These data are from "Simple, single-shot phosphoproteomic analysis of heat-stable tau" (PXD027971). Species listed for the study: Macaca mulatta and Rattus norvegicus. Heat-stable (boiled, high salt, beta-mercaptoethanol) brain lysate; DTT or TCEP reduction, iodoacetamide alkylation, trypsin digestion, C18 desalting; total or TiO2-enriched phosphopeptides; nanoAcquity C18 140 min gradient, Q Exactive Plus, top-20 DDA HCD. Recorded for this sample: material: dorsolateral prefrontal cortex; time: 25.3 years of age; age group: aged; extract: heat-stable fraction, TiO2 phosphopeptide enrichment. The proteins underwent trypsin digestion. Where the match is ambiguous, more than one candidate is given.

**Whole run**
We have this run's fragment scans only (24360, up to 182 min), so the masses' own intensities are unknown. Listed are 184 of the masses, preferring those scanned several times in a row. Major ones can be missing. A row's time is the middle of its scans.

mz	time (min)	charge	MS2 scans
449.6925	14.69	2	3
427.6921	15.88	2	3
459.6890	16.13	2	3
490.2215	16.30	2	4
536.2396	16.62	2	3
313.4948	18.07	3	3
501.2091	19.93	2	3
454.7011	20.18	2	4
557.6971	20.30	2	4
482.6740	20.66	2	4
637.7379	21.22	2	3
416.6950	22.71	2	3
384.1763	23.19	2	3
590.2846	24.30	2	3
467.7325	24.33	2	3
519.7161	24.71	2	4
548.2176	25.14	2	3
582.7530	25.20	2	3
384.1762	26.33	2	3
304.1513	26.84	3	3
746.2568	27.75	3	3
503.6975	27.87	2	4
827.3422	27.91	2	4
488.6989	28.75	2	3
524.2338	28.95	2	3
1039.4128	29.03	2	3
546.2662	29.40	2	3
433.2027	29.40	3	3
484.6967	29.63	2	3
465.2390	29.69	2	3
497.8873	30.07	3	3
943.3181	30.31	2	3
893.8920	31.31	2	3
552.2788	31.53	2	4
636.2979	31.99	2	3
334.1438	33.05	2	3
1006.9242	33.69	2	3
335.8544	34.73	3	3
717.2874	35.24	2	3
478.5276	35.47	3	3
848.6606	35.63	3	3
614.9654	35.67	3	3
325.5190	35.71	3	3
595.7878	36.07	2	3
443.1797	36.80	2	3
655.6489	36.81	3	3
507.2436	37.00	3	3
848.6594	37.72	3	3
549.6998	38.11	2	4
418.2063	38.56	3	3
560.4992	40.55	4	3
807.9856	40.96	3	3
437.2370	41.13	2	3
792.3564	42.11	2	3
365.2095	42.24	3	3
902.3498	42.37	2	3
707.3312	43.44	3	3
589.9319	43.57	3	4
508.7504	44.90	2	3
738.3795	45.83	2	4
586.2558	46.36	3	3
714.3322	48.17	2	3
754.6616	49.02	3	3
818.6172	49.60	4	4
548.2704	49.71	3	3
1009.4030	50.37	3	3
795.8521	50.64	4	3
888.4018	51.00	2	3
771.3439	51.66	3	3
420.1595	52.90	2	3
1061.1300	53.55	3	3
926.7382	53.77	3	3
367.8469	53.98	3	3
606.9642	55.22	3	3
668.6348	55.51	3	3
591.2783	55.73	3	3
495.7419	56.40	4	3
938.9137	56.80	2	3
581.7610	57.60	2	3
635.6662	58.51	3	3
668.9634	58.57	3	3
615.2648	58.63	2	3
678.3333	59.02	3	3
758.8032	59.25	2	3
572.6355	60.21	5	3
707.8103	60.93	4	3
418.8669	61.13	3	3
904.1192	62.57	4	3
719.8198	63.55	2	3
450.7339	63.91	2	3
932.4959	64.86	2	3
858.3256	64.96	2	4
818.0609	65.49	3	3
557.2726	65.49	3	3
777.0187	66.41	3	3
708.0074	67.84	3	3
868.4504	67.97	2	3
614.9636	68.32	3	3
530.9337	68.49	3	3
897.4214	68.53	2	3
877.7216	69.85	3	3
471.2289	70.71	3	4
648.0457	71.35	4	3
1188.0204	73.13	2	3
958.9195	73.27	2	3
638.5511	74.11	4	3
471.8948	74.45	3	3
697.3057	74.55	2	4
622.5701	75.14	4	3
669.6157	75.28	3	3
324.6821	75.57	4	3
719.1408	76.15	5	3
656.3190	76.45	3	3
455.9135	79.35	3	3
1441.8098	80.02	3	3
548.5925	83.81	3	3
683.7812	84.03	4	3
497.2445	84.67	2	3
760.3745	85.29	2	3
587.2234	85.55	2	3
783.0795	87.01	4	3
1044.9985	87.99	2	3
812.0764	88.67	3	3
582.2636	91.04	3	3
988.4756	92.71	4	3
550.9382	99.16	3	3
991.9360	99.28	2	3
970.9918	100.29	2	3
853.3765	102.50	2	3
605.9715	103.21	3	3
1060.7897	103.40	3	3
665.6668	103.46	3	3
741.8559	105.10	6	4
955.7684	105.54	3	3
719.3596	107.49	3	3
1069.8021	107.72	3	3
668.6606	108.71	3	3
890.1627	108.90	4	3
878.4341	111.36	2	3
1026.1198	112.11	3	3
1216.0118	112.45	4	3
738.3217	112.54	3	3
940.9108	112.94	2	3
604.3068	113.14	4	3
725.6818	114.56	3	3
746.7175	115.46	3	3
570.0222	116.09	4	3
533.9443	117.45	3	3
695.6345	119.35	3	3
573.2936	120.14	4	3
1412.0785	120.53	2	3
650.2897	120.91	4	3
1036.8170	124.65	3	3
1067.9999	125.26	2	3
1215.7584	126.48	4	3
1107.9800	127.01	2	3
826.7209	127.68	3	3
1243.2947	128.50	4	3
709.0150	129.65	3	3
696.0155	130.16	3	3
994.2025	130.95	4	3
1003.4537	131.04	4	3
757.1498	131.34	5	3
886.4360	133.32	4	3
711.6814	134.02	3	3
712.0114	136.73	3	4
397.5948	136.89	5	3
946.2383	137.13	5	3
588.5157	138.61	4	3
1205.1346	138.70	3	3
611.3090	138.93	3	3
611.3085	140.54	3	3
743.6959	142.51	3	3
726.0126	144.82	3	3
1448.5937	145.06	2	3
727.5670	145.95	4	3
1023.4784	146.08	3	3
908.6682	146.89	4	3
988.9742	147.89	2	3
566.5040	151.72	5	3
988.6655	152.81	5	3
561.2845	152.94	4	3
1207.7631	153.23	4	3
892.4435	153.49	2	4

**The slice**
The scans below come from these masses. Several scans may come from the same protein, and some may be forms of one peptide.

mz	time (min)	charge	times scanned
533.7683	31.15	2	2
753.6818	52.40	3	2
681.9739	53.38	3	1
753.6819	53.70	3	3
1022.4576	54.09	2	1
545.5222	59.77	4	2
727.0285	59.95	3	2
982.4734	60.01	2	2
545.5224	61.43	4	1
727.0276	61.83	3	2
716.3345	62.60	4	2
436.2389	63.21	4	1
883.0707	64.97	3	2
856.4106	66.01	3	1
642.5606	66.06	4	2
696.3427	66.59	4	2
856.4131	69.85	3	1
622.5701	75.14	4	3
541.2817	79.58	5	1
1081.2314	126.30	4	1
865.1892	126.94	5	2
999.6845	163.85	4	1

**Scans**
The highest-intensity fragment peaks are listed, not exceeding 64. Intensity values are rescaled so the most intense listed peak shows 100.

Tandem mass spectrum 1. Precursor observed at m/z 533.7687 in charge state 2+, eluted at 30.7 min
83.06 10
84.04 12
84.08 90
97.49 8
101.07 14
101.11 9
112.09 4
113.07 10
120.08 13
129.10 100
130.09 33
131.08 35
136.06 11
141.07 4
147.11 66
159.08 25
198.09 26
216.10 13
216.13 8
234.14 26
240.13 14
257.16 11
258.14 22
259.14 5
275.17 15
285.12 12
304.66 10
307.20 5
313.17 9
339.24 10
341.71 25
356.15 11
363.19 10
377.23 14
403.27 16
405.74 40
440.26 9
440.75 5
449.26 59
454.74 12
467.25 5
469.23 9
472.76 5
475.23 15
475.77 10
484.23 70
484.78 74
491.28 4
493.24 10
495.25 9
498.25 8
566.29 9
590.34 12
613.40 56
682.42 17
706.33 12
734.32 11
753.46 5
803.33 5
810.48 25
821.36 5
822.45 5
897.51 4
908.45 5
Rank 1: ASGAS[Phospho]PLKQK (confidence 99%)
Source protein: Bassoon presynaptic cytomatrix protein (BSN, F7G7A7)
Peaks accounted for: 129.10 y_1-18 | 84.08 imm(K-17) | 484.78 precursor-98(2+) | 147.11 y_1 | 449.26 y_9-98(2+) | 613.40 y_5 | 405.74 y_8-98(2+) | 131.08 a_2 | 130.09 y_1-17 | 198.09 b_3-18 | 810.48 y_8-98 | 159.08 b_2 | 341.71 y_6-98(2+) | 258.14 y_2-17 | 682.42 y_6-98 | 403.27 y_3 | 275.17 y_2 | 101.07 imm(Q) | 377.23 y_7-98(2+) | 216.10 b_3 | 454.74 y_8(2+) | 84.04 imm(Q-17) | 257.16 y_2-18 | 356.15 b_5-98 | 339.24 internal PLK | 566.29 b_7-98 | 101.11 imm(K) | 498.25 y_9(2+) | 822.45 b_9-98 | 908.45 y_8 | 753.46 y_7-98 | 307.20 y_5(2+) | 141.07 b_2-18 | 897.51 y_9-98

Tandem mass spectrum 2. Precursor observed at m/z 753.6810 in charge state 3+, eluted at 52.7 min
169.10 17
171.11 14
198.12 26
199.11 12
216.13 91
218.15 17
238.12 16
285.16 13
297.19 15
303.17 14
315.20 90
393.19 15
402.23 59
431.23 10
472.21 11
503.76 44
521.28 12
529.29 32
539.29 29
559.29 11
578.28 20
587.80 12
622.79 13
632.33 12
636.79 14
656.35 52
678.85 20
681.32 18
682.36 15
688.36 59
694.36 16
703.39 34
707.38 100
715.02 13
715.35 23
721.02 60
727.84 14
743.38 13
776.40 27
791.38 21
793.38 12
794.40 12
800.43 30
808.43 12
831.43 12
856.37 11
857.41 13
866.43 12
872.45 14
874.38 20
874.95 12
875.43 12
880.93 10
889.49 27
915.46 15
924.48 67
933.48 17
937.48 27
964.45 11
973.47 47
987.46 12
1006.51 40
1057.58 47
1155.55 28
Rank 1: SKSQQQLHS[Phospho]PALS[Phospho]PAHSPAK (confidence 99%)
Source protein: Bassoon presynaptic cytomatrix protein (BSN, F7G7A7)
Peaks accounted for: 707.38 y_7 | 216.13 b_2 | 315.20 y_3 | 721.02 precursor-98(3+) | 402.23 y_4 | 973.47 y_18-98(2+) | 1057.58 y_11-98 | 503.76 b_9-98(2+) | 1006.51 b_9-98 | 529.29 y_11-98(2+) | 800.43 b_7 | 539.29 y_5 | 1155.55 y_11 | 889.49 y_9-98 | 937.48 b_8 | 776.40 y_8-98 | 198.12 b_2-18 | 874.38 y_8 | 578.28 y_11(2+) | 681.32 y_13-98(2+) | 169.10 internal PA | 218.15 y_2 | 297.19 y_3-18 | 393.19 internal PAHS | 727.84 b_13-98(2+) | 636.79 b_11(2+) | 303.17 b_3 | 285.16 b_3-18 | 987.46 y_9 | 587.80 b_11-98(2+) | 199.11 b_2-17 | 521.28 y_5-18 | 472.21 internal SQQQ | 559.29 b_5 | 856.37 y_8-18 | 431.23 b_4

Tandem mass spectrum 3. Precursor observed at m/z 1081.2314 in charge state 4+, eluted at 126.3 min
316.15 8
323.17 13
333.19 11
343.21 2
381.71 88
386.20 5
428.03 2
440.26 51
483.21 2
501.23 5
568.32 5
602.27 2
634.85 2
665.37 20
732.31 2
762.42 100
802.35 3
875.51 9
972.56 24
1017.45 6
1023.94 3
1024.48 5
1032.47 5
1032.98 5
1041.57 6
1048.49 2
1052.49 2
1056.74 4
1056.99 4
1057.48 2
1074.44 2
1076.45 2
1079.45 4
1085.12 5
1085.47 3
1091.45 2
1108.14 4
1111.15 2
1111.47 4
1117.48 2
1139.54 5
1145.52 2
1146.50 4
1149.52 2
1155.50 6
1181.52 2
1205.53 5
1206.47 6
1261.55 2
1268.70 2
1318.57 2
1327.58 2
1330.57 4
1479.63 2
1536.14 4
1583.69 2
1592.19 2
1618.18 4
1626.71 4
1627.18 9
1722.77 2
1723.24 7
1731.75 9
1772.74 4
Rank 1: EKQDTAESSDDFGSQLRHDYVEDSSEGGLS[Phospho]PLPPQPPAR (confidence 90%)
Source protein: Bassoon presynaptic cytomatrix protein (BSN, F7G7A7)
Peaks accounted for: 762.42 y_7 | 381.71 y_7(2+) | 440.26 y_4 | 972.56 y_9 | 665.37 y_6 | 323.17 internal PPQ | 333.19 y_6(2+) | 1731.75 b_32-98(2+) | 875.51 y_8 | 1206.47 b_11 | 1155.50 b_20(2+) | 1041.57 y_10-98 | 1139.54 y_10 | 386.20 b_3 | 568.32 y_5 | 501.23 b_4 | 1205.53 y_22-18(2+) | 1056.74 precursor-98(4+) | 1626.71 b_30-98(2+) | 1146.50 b_20-18(2+) | 1056.99 precursor-98(4+) iso1 | 802.35 b_7 | 1268.70 y_13-98 | 483.21 b_4-18 | 343.21 y_3 | 1592.19 b_29(2+) | 1091.45 b_10 | 1318.57 b_23-17(2+) | 634.85 y_13-98(2+) | 1583.69 b_29-17(2+) | 1117.48 b_30(3+) | 602.27 b_5

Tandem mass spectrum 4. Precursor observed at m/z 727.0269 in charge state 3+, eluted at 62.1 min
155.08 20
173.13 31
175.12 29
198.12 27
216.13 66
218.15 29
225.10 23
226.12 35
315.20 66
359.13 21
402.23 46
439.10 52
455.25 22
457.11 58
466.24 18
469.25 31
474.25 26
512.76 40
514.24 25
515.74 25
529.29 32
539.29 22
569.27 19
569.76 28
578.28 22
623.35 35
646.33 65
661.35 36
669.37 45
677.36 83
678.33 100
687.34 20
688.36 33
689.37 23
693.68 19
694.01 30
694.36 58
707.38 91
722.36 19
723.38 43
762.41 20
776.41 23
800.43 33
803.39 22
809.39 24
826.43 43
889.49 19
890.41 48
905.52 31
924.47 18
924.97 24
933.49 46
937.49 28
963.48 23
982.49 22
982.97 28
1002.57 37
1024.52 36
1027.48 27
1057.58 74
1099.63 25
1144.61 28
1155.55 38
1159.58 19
Relative to scan 2, the neutral mass is about 79.96 Da lighter. The peaks in common include scan 2's b_8, y_2, y_3, y_4, y_5, y_7, y_11 and y_11(2+).
Rank 1: SKSQQQLHSPALS[Phospho]PAHSPAK (confidence 99%)
Source protein: Bassoon presynaptic cytomatrix protein (BSN, F7G7A7)
Peaks accounted for: 707.38 y_7 | 1057.58 y_11-98 | 216.13 b_2 | 315.20 y_3 | 694.36 precursor-98(3+) | 933.49 y_18-98(2+) | 402.23 y_4 | 512.76 b_9(2+) | 1155.55 y_11 | 1024.52 b_9 | 800.43 b_7 | 529.29 y_11-98(2+) | 469.25 b_8(2+) | 218.15 y_2 | 937.49 b_8 | 569.76 y_11-17(2+) | 1144.61 y_12-98 | 198.12 b_2-18 | 689.37 y_7-18 | 225.10 internal HS | 776.41 y_8-98 | 578.28 y_11(2+) | 539.29 y_5 | 687.34 b_6 | 889.49 y_9-98 | 466.24 internal QLHS

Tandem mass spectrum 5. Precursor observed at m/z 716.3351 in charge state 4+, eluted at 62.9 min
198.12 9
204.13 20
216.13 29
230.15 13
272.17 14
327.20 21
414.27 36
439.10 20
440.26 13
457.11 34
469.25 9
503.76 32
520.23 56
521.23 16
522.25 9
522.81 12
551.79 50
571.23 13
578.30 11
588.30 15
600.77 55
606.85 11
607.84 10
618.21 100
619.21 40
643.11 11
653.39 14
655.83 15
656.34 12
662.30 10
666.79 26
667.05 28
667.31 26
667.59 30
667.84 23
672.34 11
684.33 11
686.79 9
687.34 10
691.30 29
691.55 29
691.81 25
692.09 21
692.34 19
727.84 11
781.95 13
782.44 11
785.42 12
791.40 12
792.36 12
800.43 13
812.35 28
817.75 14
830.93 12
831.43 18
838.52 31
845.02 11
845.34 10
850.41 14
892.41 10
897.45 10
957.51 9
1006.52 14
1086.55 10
Against scan 4, the neutral mass is about 683.25 Da heavier. Shared peaks include scan 4's b_2, b_6, b_7 and b_8(2+).
Rank 1: SKSQQQLHS[Phospho]PALS[Phospho]PAHS[Phospho]PAKQPLGK (confidence 90%)
Source protein: Bassoon presynaptic cytomatrix protein (BSN, F7G7A7)
Peaks accounted for: 414.27 y_4 | 503.76 b_9-98(2+) | 838.52 y_8 | 216.13 b_2 | 204.13 y_2 | 831.43 y_16-98(2+) iso1 | 655.83 y_12(2+) | 1006.52 b_9-98 | 800.43 b_7 | 522.81 y_10-98(2+) | 830.93 y_16-98(2+) | 606.85 y_12-98(2+) | 684.33 b_12-18(2+) | 727.84 b_13-98(2+) | 687.34 b_6 | 198.12 b_2-18 | 469.25 b_8(2+)

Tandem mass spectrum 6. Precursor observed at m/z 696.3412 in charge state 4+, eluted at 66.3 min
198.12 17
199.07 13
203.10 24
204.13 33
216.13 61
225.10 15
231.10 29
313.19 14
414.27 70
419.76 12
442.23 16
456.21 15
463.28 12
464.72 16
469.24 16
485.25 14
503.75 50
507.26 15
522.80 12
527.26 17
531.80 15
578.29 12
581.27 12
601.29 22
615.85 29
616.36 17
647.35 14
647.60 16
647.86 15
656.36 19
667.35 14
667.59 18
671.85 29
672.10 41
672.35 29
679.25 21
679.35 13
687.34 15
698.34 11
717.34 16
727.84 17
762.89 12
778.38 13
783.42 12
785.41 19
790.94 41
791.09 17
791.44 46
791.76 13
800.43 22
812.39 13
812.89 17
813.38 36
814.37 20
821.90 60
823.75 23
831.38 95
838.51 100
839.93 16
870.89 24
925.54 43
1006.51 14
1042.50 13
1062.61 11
Relative to scan 5, the neutral mass is about 79.98 Da lighter. The peaks in common include that scan's b_2, b_6, b_7, b_8(2+), y_2, y_4 and y_8. Shifted by that mass, divided by the ion's charge: that scan's y_12(2+) to 615.85.
Rank 1: SKSQQQLHS[Phospho]PALS[Phospho]PAHSPAKQPLGK (confidence 90%)
Source protein: Bassoon presynaptic cytomatrix protein (BSN, F7G7A7)
Peaks accounted for: 838.51 y_8 | 414.27 y_4 | 216.13 b_2 | 503.75 b_9-98(2+) | 791.44 y_16-98(2+) iso1 | 925.54 y_9 | 790.94 y_16-98(2+) | 672.10 precursor-98(4+) iso1 | 204.13 y_2 | 672.35 precursor-98(4+) iso2 | 615.85 y_12(2+) | 671.85 precursor-98(4+) | 800.43 b_7 | 198.12 b_2-18 | 727.84 b_13-98(2+) | 469.24 b_8(2+) | 839.93 y_16(2+) | 531.80 y_10(2+) | 225.10 internal HS | 507.26 internal QQLH | 687.34 b_6 | 1006.51 b_9-98 | 522.80 y_10-18(2+) | 463.28 y_9(2+) | 419.76 y_8(2+) | 1062.61 y_10

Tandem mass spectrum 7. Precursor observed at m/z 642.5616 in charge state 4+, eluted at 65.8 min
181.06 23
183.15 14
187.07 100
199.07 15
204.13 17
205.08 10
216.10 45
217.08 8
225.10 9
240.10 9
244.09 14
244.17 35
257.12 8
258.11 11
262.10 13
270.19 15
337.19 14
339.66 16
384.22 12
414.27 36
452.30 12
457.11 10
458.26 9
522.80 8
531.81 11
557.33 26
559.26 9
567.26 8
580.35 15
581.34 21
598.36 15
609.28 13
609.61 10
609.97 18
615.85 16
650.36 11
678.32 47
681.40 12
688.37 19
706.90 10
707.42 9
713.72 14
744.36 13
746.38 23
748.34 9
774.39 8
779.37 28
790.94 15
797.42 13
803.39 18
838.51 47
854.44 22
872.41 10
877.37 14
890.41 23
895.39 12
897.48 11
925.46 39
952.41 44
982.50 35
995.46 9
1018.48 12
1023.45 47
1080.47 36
Against scan 6, this peptide measures about 215.12 Da lighter. The peaks in common include that scan's y_2, y_4, y_8, y_10(2+) and y_12(2+).
Rank 1: SQQQLHS[Phospho]PALS[Phospho]PAHSPAKQPLGK (confidence 80%) / SQQQLHS[Phospho]PALSPAHS[Phospho]PAKQPLGK (confidence 5%)
Localization is not certain.
Source protein: Bassoon presynaptic cytomatrix protein (BSN, F7G7A7)
Peaks accounted for, assuming the first: 838.51 y_8 | 216.10 b_2 | 414.27 y_4 | 204.13 y_2 | 615.85 y_12(2+) | 790.94 y_16-98(2+) | 199.07 b_2-17 | 650.36 y_13-98(2+) | 531.81 y_10(2+) | 706.90 y_14-98(2+) | 522.80 y_10-18(2+)

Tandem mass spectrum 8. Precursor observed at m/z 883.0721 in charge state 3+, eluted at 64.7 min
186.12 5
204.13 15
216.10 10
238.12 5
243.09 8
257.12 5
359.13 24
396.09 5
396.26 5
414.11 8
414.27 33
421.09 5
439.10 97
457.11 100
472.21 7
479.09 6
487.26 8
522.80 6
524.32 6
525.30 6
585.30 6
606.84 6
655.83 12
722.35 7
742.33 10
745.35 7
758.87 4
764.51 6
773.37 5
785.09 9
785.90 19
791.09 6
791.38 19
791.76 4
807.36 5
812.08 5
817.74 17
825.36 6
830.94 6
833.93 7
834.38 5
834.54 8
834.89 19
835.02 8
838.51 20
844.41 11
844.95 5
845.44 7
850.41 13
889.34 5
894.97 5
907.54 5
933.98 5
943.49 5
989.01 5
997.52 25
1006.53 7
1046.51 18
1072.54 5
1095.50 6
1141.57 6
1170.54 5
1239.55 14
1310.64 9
Compared with scan 6, this peptide measures about 135.14 Da lighter. Recurring here: that scan's y_2, y_4 and y_8.
Rank 1: SQQQLHS[Phospho]PALS[Phospho]PAHS[Phospho]PAKQPLGK (confidence 98%)
Source protein: Bassoon presynaptic cytomatrix protein (BSN, F7G7A7)
Peaks accounted for: 414.27 y_4 | 838.51 y_8 | 791.38 b_7-98 | 204.13 y_2 | 1239.55 b_11-98 | 850.41 precursor-98(3+) | 655.83 y_12(2+) | 216.10 b_2 | 722.35 b_6 | 472.21 b_4 | 585.30 b_5 | 606.84 y_12-98(2+) | 525.30 y_5-17 | 830.94 y_16-98(2+) | 522.80 y_10-98(2+) | 1170.54 b_10 | 907.54 y_9-98 | 396.26 y_4-18 | 186.12 y_2-18

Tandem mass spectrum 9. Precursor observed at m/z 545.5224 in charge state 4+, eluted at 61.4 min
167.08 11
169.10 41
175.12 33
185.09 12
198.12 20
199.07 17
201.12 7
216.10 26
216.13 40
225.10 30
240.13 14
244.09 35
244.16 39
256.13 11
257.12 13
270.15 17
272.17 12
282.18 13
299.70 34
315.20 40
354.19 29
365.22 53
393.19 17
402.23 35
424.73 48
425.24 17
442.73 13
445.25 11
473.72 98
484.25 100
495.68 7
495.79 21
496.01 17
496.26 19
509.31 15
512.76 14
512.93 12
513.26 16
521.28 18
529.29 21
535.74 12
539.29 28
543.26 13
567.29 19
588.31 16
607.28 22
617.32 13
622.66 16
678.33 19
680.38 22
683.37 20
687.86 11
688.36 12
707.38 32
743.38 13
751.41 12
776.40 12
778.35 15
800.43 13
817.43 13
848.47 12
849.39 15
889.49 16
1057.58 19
The same neutral mass as scan 4, in a different charge state. The peaks in common include that scan's b_2, b_7, b_9(2+), y_3, y_4, y_5 and y_7.
Rank 1: SKSQQQLHSPALS[Phospho]PAHSPAK (confidence 99%)
Source protein: Bassoon presynaptic cytomatrix protein (BSN, F7G7A7)
Peaks accounted for: 216.13 b_2 | 315.20 y_3 | 402.23 y_4 | 707.38 y_7 | 354.19 y_7(2+) | 539.29 y_5 | 529.29 y_11-98(2+) | 198.12 b_2-18 | 678.33 b_19(3+) | 1057.58 y_11-98 | 521.28 y_5-18 | 270.15 y_5(2+) | 393.19 internal HSPA | 513.26 b_9(2+) iso1 | 889.49 y_9-98 | 512.76 b_9(2+) | 282.18 internal PAL | 800.43 b_7 | 776.40 y_8-98 | 688.36 b_13-98(2+) iso1 | 687.86 b_13-98(2+) | 256.13 internal SPA | 445.25 y_9-98(2+) | 201.12 y_2-17

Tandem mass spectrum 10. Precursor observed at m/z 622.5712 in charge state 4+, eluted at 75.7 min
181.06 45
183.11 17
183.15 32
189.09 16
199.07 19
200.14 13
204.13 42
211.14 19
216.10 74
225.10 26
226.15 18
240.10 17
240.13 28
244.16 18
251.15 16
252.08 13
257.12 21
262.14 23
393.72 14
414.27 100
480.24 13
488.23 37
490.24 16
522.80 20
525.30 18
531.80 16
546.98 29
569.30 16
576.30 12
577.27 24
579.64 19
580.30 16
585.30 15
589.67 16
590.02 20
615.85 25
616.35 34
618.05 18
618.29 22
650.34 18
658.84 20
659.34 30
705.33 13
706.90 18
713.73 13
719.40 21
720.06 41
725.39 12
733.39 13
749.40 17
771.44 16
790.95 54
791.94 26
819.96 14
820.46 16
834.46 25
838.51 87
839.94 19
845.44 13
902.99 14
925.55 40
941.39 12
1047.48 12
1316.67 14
Compared with scan 8, this peptide measures about 159.94 Da lighter. The peaks in common include scan 8's b_2, b_5, y_2, y_4 and y_8.
Rank 1: SQQQLHSPALS[Phospho]PAHSPAKQPLGK (confidence 98%)
Source protein: Bassoon presynaptic cytomatrix protein (BSN, F7G7A7)
Peaks accounted for: 414.27 y_4 | 838.51 y_8 | 216.10 b_2 | 790.95 y_16-98(2+) | 204.13 y_2 | 925.55 y_9 | 183.15 internal PL-28 | 225.10 internal HS | 834.46 y_17-98(2+) | 615.85 y_12(2+) | 257.12 internal QQ | 522.80 y_10-18(2+) | 211.14 internal PL | 839.94 y_16(2+) | 199.07 b_2-17 | 706.90 y_14-98(2+) | 525.30 y_5-17 | 531.80 y_10(2+) | 490.24 internal PAHSP | 580.30 b_11-98(2+) | 251.15 internal LH | 585.30 b_5 | 902.99 y_18-98(2+) | 200.14 internal AK | 705.33 b_6-17

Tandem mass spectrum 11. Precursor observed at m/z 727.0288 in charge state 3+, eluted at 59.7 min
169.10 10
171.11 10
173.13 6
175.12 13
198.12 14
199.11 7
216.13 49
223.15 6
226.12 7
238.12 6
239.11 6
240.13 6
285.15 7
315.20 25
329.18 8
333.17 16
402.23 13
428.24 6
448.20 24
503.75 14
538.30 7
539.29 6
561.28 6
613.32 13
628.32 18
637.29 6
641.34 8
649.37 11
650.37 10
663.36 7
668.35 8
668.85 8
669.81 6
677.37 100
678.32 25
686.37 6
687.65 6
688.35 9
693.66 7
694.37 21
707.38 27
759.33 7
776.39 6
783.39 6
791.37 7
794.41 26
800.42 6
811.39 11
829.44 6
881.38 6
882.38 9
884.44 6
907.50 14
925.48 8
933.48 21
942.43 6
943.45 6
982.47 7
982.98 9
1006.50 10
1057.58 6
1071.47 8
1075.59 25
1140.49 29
The same neutral mass as scan 9, at another charge, but 2 min earlier. A modification may sit on another residue here, which would move the fragments between the two sites. Recurring here: that scan's b_2, b_7, y_3, y_4, y_5 and y_7.
Rank 1: SKSQQQLHS[Phospho]PALSPAHSPAK (confidence 90%)
Source protein: Bassoon presynaptic cytomatrix protein (BSN, F7G7A7)
Peaks accounted for: 216.13 b_2 | 707.38 y_7 | 794.41 y_8 | 315.20 y_3 | 1075.59 y_11 | 933.48 y_18-98(2+) | 694.37 precursor-98(3+) | 503.75 b_9-98(2+) | 198.12 b_2-18 | 907.50 y_9 | 402.23 y_4 | 1006.50 b_9-98 | 982.98 y_18(2+) iso1 | 641.34 y_13-98(2+) | 538.30 y_11(2+) | 285.15 b_3-18 | 199.11 b_2-17 | 982.47 y_18(2+) | 800.42 b_7 | 539.29 y_5 | 783.39 b_7-17 | 1057.58 y_11-18

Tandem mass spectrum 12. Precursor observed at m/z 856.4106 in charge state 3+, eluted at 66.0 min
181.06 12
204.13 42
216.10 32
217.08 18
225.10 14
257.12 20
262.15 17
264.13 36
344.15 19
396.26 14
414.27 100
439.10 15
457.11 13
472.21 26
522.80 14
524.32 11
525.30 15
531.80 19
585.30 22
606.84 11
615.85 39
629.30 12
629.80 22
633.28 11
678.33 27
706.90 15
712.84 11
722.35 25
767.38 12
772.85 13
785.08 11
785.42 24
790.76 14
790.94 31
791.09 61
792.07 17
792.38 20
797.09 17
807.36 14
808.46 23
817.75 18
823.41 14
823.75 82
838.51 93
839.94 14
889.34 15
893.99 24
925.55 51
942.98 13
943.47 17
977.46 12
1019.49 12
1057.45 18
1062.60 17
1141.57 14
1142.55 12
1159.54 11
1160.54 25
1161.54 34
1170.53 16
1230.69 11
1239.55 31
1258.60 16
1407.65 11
Relative to scan 10, the neutral mass is about 79.95 Da heavier. Shared peaks include scan 10's b_5, y_2, y_4, y_8, y_9, y_10(2+), y_12(2+) and y_16(2+).
Rank 1: SQQQLHS[Phospho]PALS[Phospho]PAHSPAKQPLGK (confidence 99%)
Source protein: Bassoon presynaptic cytomatrix protein (BSN, F7G7A7)
Peaks accounted for: 414.27 y_4 | 838.51 y_8 | 823.75 precursor-98(3+) | 925.55 y_9 | 204.13 y_2 | 615.85 y_12(2+) | 216.10 b_2 | 1239.55 b_11-98 | 790.94 y_16-98(2+) | 472.21 b_4 | 722.35 b_6 | 585.30 b_5 | 257.12 internal QQ | 344.15 b_3 | 531.80 y_10(2+) | 1057.45 b_9 | 943.47 y_18-98(2+) iso1 | 1062.60 y_10 | 1170.53 b_10 | 525.30 y_5-17 | 889.34 b_7 | 706.90 y_14-98(2+) | 522.80 y_10-18(2+) | 839.94 y_16(2+) | 225.10 internal HS | 396.26 y_4-18 | 772.85 b_14-98(2+) | 942.98 y_18-98(2+) | 1407.65 b_13-98 | 606.84 y_12-18(2+) | 1230.69 y_12

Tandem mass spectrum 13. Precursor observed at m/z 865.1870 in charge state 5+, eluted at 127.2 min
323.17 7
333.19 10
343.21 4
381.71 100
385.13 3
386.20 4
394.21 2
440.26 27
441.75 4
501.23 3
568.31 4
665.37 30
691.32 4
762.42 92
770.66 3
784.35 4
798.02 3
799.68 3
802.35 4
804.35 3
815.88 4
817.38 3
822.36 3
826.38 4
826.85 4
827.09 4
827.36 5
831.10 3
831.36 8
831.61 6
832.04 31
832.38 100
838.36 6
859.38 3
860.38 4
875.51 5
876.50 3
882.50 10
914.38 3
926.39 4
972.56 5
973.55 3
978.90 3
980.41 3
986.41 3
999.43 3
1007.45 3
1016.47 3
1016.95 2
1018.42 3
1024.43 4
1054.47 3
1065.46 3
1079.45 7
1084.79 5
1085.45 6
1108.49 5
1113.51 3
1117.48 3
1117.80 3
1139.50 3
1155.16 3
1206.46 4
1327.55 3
Same neutral mass as scan 3, in a different charge state. The peaks in common include that scan's y_4, y_5, y_6, y_6(2+), y_7, y_7(2+), y_8 and y_9.
Rank 1: EKQDTAESSDDFGSQLRHDYVEDSSEGGLS[Phospho]PLPPQPPAR (confidence 70%)
Source protein: Bassoon presynaptic cytomatrix protein (BSN, F7G7A7), if the peptide is right
Peaks accounted for: 381.71 y_7(2+) | 762.42 y_7 | 665.37 y_6 | 440.26 y_4 | 333.19 y_6(2+) | 323.17 internal PPQ | 972.56 y_9 | 875.51 y_8 | 1206.46 b_11 | 386.20 b_3 | 568.31 y_5 | 784.35 b_7-18 | 802.35 b_7 | 343.21 y_3 | 501.23 b_4 | 770.66 b_20(3+) | 394.21 internal QPPA

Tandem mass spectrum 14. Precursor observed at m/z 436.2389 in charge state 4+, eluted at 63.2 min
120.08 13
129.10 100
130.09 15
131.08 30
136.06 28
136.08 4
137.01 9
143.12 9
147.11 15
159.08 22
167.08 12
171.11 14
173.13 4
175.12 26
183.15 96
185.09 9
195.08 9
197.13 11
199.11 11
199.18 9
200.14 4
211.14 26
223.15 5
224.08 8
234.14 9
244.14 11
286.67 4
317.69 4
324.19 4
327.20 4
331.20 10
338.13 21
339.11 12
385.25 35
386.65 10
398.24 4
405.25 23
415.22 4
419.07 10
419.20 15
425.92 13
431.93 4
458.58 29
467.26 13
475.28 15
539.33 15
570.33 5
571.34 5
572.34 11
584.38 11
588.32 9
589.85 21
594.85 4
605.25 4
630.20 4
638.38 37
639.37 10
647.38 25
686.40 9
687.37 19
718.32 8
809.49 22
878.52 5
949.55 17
Rank 1: ASPLPTKAS[Phospho]PQAKPLR (confidence 99%)
Source protein: Bassoon presynaptic cytomatrix protein (BSN, F7G7A7)
Peaks accounted for: 638.38 y_12-98(2+) | 385.25 y_3 | 131.08 a_2 | 458.58 y_12(3+) | 175.12 y_1 | 405.25 y_7(2+) | 809.49 y_7 | 159.08 b_2 | 589.85 y_11-98(2+) | 687.37 y_12(2+) | 949.55 y_9-98 | 539.33 y_10-98(2+) | 475.28 y_9-98(2+) | 584.38 y_5 | 588.32 y_10(2+) | 878.52 y_8-98 | 327.20 internal PTK | 398.24 internal PTKA

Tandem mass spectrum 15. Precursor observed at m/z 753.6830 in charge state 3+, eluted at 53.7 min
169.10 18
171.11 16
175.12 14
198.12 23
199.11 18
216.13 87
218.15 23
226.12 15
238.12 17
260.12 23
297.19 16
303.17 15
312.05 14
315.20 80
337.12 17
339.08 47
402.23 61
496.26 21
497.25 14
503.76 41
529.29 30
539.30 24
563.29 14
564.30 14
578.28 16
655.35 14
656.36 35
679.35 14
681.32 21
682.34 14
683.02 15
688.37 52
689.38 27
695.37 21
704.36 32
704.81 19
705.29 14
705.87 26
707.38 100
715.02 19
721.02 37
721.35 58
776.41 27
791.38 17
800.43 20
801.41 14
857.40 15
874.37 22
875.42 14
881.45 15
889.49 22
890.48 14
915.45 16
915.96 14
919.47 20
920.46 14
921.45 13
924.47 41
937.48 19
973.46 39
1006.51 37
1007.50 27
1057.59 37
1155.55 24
The same precursor as scan 2. Recurring here: that scan's y_2, y_3, y_4, y_5, y_7, y_8, y_11 and y_11(2+).
Rank 1: SKSQQQLHS[Phospho]PALS[Phospho]PAHSPAK (confidence 99%)
Source protein: Bassoon presynaptic cytomatrix protein (BSN, F7G7A7)
Peaks accounted for: 707.38 y_7 | 216.13 b_2 | 315.20 y_3 | 402.23 y_4 | 721.35 precursor-98(3+) iso1 | 503.76 b_9-98(2+) | 973.46 y_18-98(2+) | 1006.51 b_9-98 | 1057.59 y_11-98 | 721.02 precursor-98(3+) | 529.29 y_11-98(2+) | 776.41 y_8-98 | 689.38 y_7-18 | 539.30 y_5 | 1155.55 y_11 | 198.12 b_2-18 | 218.15 y_2 | 874.37 y_8 | 889.49 y_9-98 | 681.32 y_13-98(2+) | 919.47 b_8-18 | 800.43 b_7 | 937.48 b_8 | 199.11 b_2-17 | 169.10 internal PA | 297.19 y_3-18 | 578.28 y_11(2+) | 303.17 b_3 | 920.46 b_8-17

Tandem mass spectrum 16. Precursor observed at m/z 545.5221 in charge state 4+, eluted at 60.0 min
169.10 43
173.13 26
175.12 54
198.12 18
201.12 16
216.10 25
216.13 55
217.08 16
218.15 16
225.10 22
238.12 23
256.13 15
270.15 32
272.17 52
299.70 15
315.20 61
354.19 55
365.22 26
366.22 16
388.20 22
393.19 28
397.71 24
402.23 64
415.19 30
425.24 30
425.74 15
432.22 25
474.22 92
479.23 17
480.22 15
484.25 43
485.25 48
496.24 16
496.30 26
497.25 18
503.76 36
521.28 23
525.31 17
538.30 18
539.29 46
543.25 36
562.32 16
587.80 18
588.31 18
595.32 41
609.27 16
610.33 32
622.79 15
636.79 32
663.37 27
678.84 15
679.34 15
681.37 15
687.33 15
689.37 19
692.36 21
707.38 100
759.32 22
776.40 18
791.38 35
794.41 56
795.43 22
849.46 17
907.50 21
The same neutral mass as scan 4, at another charge, but 2 min earlier. A modification may sit on another residue here, which would move the fragments between the two sites. Shared peaks include that scan's b_2, b_6, y_2, y_3, y_4, y_5 and y_7.
Rank 1: SKSQQQLHS[Phospho]PALSPAHSPAK (confidence 85%) / SKS[Phospho]QQQLHSPALSPAHSPAK (confidence 10%)
Localization is not certain.
Source protein: Bassoon presynaptic cytomatrix protein (BSN, F7G7A7)
Peaks accounted for, assuming the first: 707.38 y_7 | 402.23 y_4 | 315.20 y_3 | 794.41 y_8 | 354.19 y_7(2+) | 216.13 b_2 | 539.29 y_5 | 169.10 internal PA | 503.76 b_9-98(2+) | 636.79 b_11(2+) | 270.15 y_5(2+) | 610.33 y_6 | 393.19 internal SPAH | 216.10 internal SQ | 397.71 y_8(2+) | 238.12 internal SPA-18 | 521.28 y_5-18 | 225.10 internal HS | 907.50 y_9 | 689.37 y_7-18 | 198.12 b_2-18 | 538.30 y_11(2+) | 776.40 y_8-18 | 587.80 b_11-98(2+) | 201.12 y_2-17 | 218.15 y_2 | 256.13 internal SPA | 687.33 b_6

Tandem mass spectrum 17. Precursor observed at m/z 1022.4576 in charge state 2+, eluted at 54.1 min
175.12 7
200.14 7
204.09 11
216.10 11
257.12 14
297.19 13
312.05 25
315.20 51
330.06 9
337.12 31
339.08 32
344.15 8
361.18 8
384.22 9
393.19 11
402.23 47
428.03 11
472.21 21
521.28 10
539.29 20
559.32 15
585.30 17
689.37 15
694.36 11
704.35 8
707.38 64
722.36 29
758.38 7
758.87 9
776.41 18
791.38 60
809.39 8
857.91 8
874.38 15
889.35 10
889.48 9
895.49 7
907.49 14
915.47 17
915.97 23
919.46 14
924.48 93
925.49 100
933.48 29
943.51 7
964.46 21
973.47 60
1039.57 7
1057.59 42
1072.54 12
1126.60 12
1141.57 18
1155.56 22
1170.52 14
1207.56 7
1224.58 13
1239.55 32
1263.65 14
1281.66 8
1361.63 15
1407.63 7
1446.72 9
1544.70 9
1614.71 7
Against scan 4, this peptide measures about 135.16 Da lighter. Recurring here: scan 4's y_3, y_4, y_5, y_7 and y_11. Shifted by that mass: scan 4's b_9 to 889.35 (b_7 here).
Rank 1: SQQQLHS[Phospho]PALS[Phospho]PAHSPAK (confidence 99%)
Source protein: Bassoon presynaptic cytomatrix protein (BSN, F7G7A7)
Peaks accounted for: 707.38 y_7 | 973.47 precursor-98(2+) | 791.38 b_7-98 | 315.20 y_3 | 402.23 y_4 | 1239.55 b_11-98 | 722.36 b_6 | 1155.56 y_11 | 472.21 b_4 | 539.29 y_5 | 776.41 y_8-98 | 585.30 b_5 | 689.37 y_7-18 | 1361.63 y_13-98 | 874.38 y_8 | 1170.52 b_10 | 257.12 internal QQ | 297.19 y_3-18 | 1224.58 y_12-98 | 1072.54 b_10-98 | 216.10 b_2 | 694.36 a_6 | 393.19 internal PAHS | 521.28 y_5-18 | 889.35 b_7 | 384.22 y_4-18 | 1544.70 b_14-98 | 889.48 y_9-98 | 344.15 b_3 | 704.35 b_6-18 | 1407.63 b_13-98 | 200.14 y_2-18

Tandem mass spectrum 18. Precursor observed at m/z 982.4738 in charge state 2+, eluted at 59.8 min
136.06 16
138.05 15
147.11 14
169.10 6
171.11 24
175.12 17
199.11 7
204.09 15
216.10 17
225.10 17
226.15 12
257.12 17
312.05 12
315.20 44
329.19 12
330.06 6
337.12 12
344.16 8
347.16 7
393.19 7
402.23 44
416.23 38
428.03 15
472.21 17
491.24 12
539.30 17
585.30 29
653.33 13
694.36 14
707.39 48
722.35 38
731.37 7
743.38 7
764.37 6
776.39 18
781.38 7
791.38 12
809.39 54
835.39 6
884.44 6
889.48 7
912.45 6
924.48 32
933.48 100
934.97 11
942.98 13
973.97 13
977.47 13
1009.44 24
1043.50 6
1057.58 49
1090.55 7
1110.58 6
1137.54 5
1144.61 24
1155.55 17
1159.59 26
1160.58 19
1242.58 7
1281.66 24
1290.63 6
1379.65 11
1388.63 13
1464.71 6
Relative to scan 17, this peptide measures about 79.97 Da lighter. Recurring here: scan 17's b_4, b_5, b_6, y_3, y_4, y_5, y_7 and y_11. Shifted by that mass: scan 17's b_7 to 809.39, b_10 to 1090.55.
Rank 1: SQQQLHSPALS[Phospho]PAHSPAK (confidence 99%)
Source protein: Bassoon presynaptic cytomatrix protein (BSN, F7G7A7)
Peaks accounted for: 933.48 precursor-98(2+) | 809.39 b_7 | 1057.58 y_11-98 | 707.39 y_7 | 315.20 y_3 | 402.23 y_4 | 722.35 b_6 | 585.30 b_5 | 1159.59 b_11-98 | 1281.66 y_13-98 | 1144.61 y_12-98 | 776.39 y_8-98 | 1155.55 y_11 | 257.12 internal QQ | 225.10 internal HS | 472.21 b_4 | 216.10 b_2 | 539.30 y_5 | 147.11 y_1 | 694.36 a_6 | 977.47 b_9 | 791.38 b_7-18 | 1379.65 y_13 | 344.16 b_3 | 393.19 internal HSPA | 1242.58 y_12 | 1090.55 b_10 | 889.48 y_9-98 | 169.10 internal PA | 1464.71 b_14-98 | 1137.54 y_11-18

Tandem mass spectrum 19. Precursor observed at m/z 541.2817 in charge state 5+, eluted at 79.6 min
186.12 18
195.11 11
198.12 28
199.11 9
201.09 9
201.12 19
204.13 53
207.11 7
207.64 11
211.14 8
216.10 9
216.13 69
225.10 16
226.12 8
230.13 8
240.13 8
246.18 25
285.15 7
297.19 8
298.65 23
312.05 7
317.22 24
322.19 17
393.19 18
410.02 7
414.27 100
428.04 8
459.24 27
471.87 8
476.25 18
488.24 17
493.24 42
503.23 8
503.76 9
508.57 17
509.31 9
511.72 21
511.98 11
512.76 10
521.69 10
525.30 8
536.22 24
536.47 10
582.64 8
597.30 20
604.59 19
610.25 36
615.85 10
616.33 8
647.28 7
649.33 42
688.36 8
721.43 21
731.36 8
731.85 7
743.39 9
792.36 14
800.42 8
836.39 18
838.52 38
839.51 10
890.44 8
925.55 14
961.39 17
Compared with scan 6, the neutral mass is about 79.96 Da lighter. Shared peaks include that scan's b_2, b_7, y_2, y_4, y_8, y_9 and y_12(2+).
Rank 1: SKSQQQLHSPALS[Phospho]PAHSPAKQPLGK (confidence 55%) / SKSQQQLHS[Phospho]PALSPAHSPAKQPLGK (confidence 25%) / SKS[Phospho]QQQLHSPALSPAHSPAKQPLGK (confidence 5%)
Localization is not certain.
Source protein: Bassoon presynaptic cytomatrix protein (BSN, F7G7A7)
Peaks accounted for, assuming the first: 414.27 y_4 | 216.13 b_2 | 204.13 y_2 | 838.52 y_8 | 198.12 b_2-18 | 317.22 y_3 | 393.19 internal HSPA | 186.12 y_2-18 | 925.55 y_9 | 207.64 y_4(2+) | 521.69 precursor-98(5+) | 512.76 b_9(2+) | 615.85 y_12(2+) | 199.11 b_2-17 | 503.76 b_9-18(2+) | 525.30 y_5-17 | 800.42 b_7 | 297.19 internal PAK | 285.15 b_3-18 | 207.11 b_4-18(2+)

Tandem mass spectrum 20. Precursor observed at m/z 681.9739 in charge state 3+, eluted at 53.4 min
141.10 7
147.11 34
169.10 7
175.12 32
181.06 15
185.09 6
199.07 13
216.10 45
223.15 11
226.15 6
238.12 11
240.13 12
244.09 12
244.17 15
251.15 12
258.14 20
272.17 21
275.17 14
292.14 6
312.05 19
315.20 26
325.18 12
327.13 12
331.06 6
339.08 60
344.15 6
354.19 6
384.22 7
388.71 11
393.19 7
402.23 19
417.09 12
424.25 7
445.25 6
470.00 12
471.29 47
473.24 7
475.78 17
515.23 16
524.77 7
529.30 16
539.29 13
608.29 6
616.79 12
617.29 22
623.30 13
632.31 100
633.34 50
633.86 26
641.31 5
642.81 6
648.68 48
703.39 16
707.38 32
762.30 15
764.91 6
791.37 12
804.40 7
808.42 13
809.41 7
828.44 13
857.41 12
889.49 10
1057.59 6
The same neutral mass as scan 17, in a different charge state. Shared peaks include that scan's b_2, b_3, y_3, y_4, y_5 and y_7.
Rank 1: SQQQLHS[Phospho]PALS[Phospho]PAHSPAK (confidence 98%)
Source protein: Bassoon presynaptic cytomatrix protein (BSN, F7G7A7)
Peaks accounted for: 216.10 b_2 | 147.11 y_1 | 707.38 y_7 | 315.20 y_3 | 402.23 y_4 | 529.30 y_11-98(2+) | 199.07 b_2-17 | 539.29 y_5 | 327.13 b_3-17 | 791.37 b_7-98 | 388.71 y_8-98(2+) | 889.49 y_9-98 | 384.22 y_4-18 | 393.19 internal PAHS | 445.25 y_9-98(2+) | 354.19 y_7(2+) | 344.15 b_3

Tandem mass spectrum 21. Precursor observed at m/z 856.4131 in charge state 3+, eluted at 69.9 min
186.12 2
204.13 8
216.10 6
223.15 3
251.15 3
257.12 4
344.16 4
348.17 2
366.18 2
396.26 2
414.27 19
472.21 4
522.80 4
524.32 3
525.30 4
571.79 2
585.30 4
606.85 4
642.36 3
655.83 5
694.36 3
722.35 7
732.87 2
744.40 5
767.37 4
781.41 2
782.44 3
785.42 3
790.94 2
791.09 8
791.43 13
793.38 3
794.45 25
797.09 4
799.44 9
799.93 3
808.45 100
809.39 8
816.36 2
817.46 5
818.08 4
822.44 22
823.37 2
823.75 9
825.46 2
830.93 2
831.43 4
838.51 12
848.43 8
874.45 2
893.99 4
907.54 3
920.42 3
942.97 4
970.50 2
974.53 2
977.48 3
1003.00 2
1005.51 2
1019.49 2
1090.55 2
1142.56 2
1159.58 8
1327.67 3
Same precursor as scan 12, but 4 min later. A modification may sit on another residue here, which would move the fragments between the two sites. Recurring here: that scan's b_2, b_3, b_4, b_5, b_6, y_2, y_4 and y_8.
Rank 1: SQQQLHSPALS[Phospho]PAHS[Phospho]PAKQPLGK (confidence 99%)
Source protein: Bassoon presynaptic cytomatrix protein (BSN, F7G7A7)
Peaks accounted for: 414.27 y_4 | 838.51 y_8 | 823.75 precursor-98(3+) | 204.13 y_2 | 809.39 b_7 | 1159.58 b_11-98 | 722.35 b_6 | 216.10 b_2 | 655.83 y_12(2+) | 472.21 b_4 | 525.30 y_5-17 | 585.30 b_5 | 942.97 y_18-98(2+) | 344.16 b_3 | 606.85 y_12-98(2+) | 522.80 y_10-98(2+) | 831.43 y_16-98(2+) iso1 | 1327.67 b_13-98 | 977.48 b_9 | 907.54 y_9-98 | 694.36 a_6 | 186.12 y_2-18 | 732.87 b_14-98(2+) | 1005.51 y_9 | 396.26 y_4-18 | 830.93 y_16-98(2+) | 874.45 y_17-98(2+) | 1090.55 b_10 | 1142.56 y_10 | 816.36 b_15-98(2+) | 571.79 y_10(2+)

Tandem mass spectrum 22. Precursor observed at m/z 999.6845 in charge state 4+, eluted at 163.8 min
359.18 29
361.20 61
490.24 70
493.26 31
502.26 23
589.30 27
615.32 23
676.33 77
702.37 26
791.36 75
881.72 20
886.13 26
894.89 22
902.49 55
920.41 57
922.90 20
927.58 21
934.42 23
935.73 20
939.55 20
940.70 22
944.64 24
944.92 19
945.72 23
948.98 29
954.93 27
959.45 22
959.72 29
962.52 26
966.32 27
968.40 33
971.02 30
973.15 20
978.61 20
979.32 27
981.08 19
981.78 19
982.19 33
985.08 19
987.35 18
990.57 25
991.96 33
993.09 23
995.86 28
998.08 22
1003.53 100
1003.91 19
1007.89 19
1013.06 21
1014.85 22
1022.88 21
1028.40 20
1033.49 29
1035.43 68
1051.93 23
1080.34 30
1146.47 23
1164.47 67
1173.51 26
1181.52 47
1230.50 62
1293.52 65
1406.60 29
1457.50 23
Rank 1: QRPHSLSITPEAFDS[Phospho]DEELEDILEEDEDSVEWR (confidence 55%) / QRPHSLSIT[Phospho]PEAFDSDEELEDILEEDEDSVEWR (confidence 30%)
Localization is not certain.
Source protein: Bassoon presynaptic cytomatrix protein (BSN, F7G7A7)
Peaks accounted for, assuming the first: 1003.53 b_9-17 | 676.33 y_5 | 791.36 y_6 | 490.24 y_3 | 1035.43 y_8 | 1164.47 y_9 | 1293.52 y_10 | 1230.50 b_21-17(2+) | 361.20 y_2 | 920.41 y_7 | 902.49 b_8-17 | 1181.52 b_20(2+) | 1406.60 y_11 | 589.30 y_4 | 702.37 b_6-17 | 1146.47 y_9-18 | 1051.93 b_18-17(2+) | 615.32 b_11-17(2+) | 922.90 b_16-17(2+)

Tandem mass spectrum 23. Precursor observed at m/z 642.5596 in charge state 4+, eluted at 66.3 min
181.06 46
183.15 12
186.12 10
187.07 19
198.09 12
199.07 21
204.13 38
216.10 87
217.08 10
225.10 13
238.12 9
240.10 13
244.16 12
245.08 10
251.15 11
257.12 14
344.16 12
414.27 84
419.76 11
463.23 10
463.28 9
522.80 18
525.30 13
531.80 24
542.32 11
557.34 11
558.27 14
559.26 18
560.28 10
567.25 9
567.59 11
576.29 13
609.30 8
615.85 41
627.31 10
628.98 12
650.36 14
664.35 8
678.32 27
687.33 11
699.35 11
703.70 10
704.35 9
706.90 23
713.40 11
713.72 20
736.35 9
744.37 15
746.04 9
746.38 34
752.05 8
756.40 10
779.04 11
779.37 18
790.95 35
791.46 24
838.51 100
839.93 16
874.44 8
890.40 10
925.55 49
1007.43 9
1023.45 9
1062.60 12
Same neutral mass as scan 12, in a different charge state and at about the same time. The peaks in common include scan 12's y_2, y_4, y_8, y_9, y_10, y_10(2+), y_12(2+) and y_16(2+).
Rank 1: SQQQLHS[Phospho]PALS[Phospho]PAHSPAKQPLGK (confidence 99%)
Source protein: Bassoon presynaptic cytomatrix protein (BSN, F7G7A7)
Peaks accounted for: 838.51 y_8 | 216.10 b_2 | 414.27 y_4 | 925.55 y_9 | 615.85 y_12(2+) | 204.13 y_2 | 790.95 y_16-98(2+) | 531.80 y_10(2+) | 706.90 y_14-98(2+) | 199.07 b_2-17 | 522.80 y_10-18(2+) | 839.93 y_16(2+) | 650.36 y_13-98(2+) | 257.12 internal QQ | 525.30 y_5-17 | 225.10 internal HS | 344.16 b_3 | 198.09 b_2-18 | 1062.60 y_10 | 542.32 y_5 | 419.76 y_8(2+) | 251.15 internal LH | 699.35 y_13(2+) | 186.12 y_2-18 | 463.28 y_9(2+) | 704.35 b_6-18 | 874.44 y_17-98(2+)

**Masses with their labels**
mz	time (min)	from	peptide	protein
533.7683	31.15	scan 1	ASGAS[Phospho]PLKQK	BSN
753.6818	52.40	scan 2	SKSQQQLHS[Phospho]PALS[Phospho]PAHSPAK	BSN
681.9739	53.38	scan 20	SQQQLHS[Phospho]PALS[Phospho]PAHSPAK	BSN
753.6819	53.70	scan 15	SKSQQQLHS[Phospho]PALS[Phospho]PAHSPAK	BSN
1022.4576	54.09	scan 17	SQQQLHS[Phospho]PALS[Phospho]PAHSPAK	BSN
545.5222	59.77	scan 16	SKSQQQLHS[Phospho]PALSPAHSPAK (site uncertain)	BSN
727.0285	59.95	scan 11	SKSQQQLHS[Phospho]PALSPAHSPAK	BSN
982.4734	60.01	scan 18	SQQQLHSPALS[Phospho]PAHSPAK	BSN
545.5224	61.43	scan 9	SKSQQQLHSPALS[Phospho]PAHSPAK	BSN
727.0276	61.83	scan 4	SKSQQQLHSPALS[Phospho]PAHSPAK	BSN
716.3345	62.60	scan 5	SKSQQQLHS[Phospho]PALS[Phospho]PAHS[Phospho]PAKQPLGK	BSN
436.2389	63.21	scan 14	ASPLPTKAS[Phospho]PQAKPLR	BSN
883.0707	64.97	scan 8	SQQQLHS[Phospho]PALS[Phospho]PAHS[Phospho]PAKQPLGK	BSN
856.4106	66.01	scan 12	SQQQLHS[Phospho]PALS[Phospho]PAHSPAKQPLGK	BSN
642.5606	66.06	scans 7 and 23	SQQQLHS[Phospho]PALS[Phospho]PAHSPAKQPLGK	BSN
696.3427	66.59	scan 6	SKSQQQLHS[Phospho]PALS[Phospho]PAHSPAKQPLGK	BSN
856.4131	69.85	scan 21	SQQQLHSPALS[Phospho]PAHS[Phospho]PAKQPLGK	BSN
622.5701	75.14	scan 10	SQQQLHSPALS[Phospho]PAHSPAKQPLGK	BSN
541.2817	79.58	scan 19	SKSQQQLHSPALS[Phospho]PAHSPAKQPLGK (site uncertain)	BSN
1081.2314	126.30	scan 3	EKQDTAESSDDFGSQLRHDYVEDSSEGGLS[Phospho]PLPPQPPAR	BSN
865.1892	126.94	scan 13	EKQDTAESSDDFGSQLRHDYVEDSSEGGLS[Phospho]PLPPQPPAR (uncertain)	BSN, if the peptide is right
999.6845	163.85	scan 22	QRPHSLSITPEAFDS[Phospho]DEELEDILEEDEDSVEWR (site uncertain)	BSN

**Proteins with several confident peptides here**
- Scans 1, 2, 3, 4, 5, 6, 7, 8, 9, 10, 11, 12, 14, 15, 16, 17, 18, 19, 20, 21, 22 and 23: 8 peptides of Bassoon presynaptic cytomatrix protein (BSN, F7G7A7). These scans cover residues 15-39, 326-335, 358-373, 539-571 and 575-613 of its 3722 residues. Scan 13 may belong here too.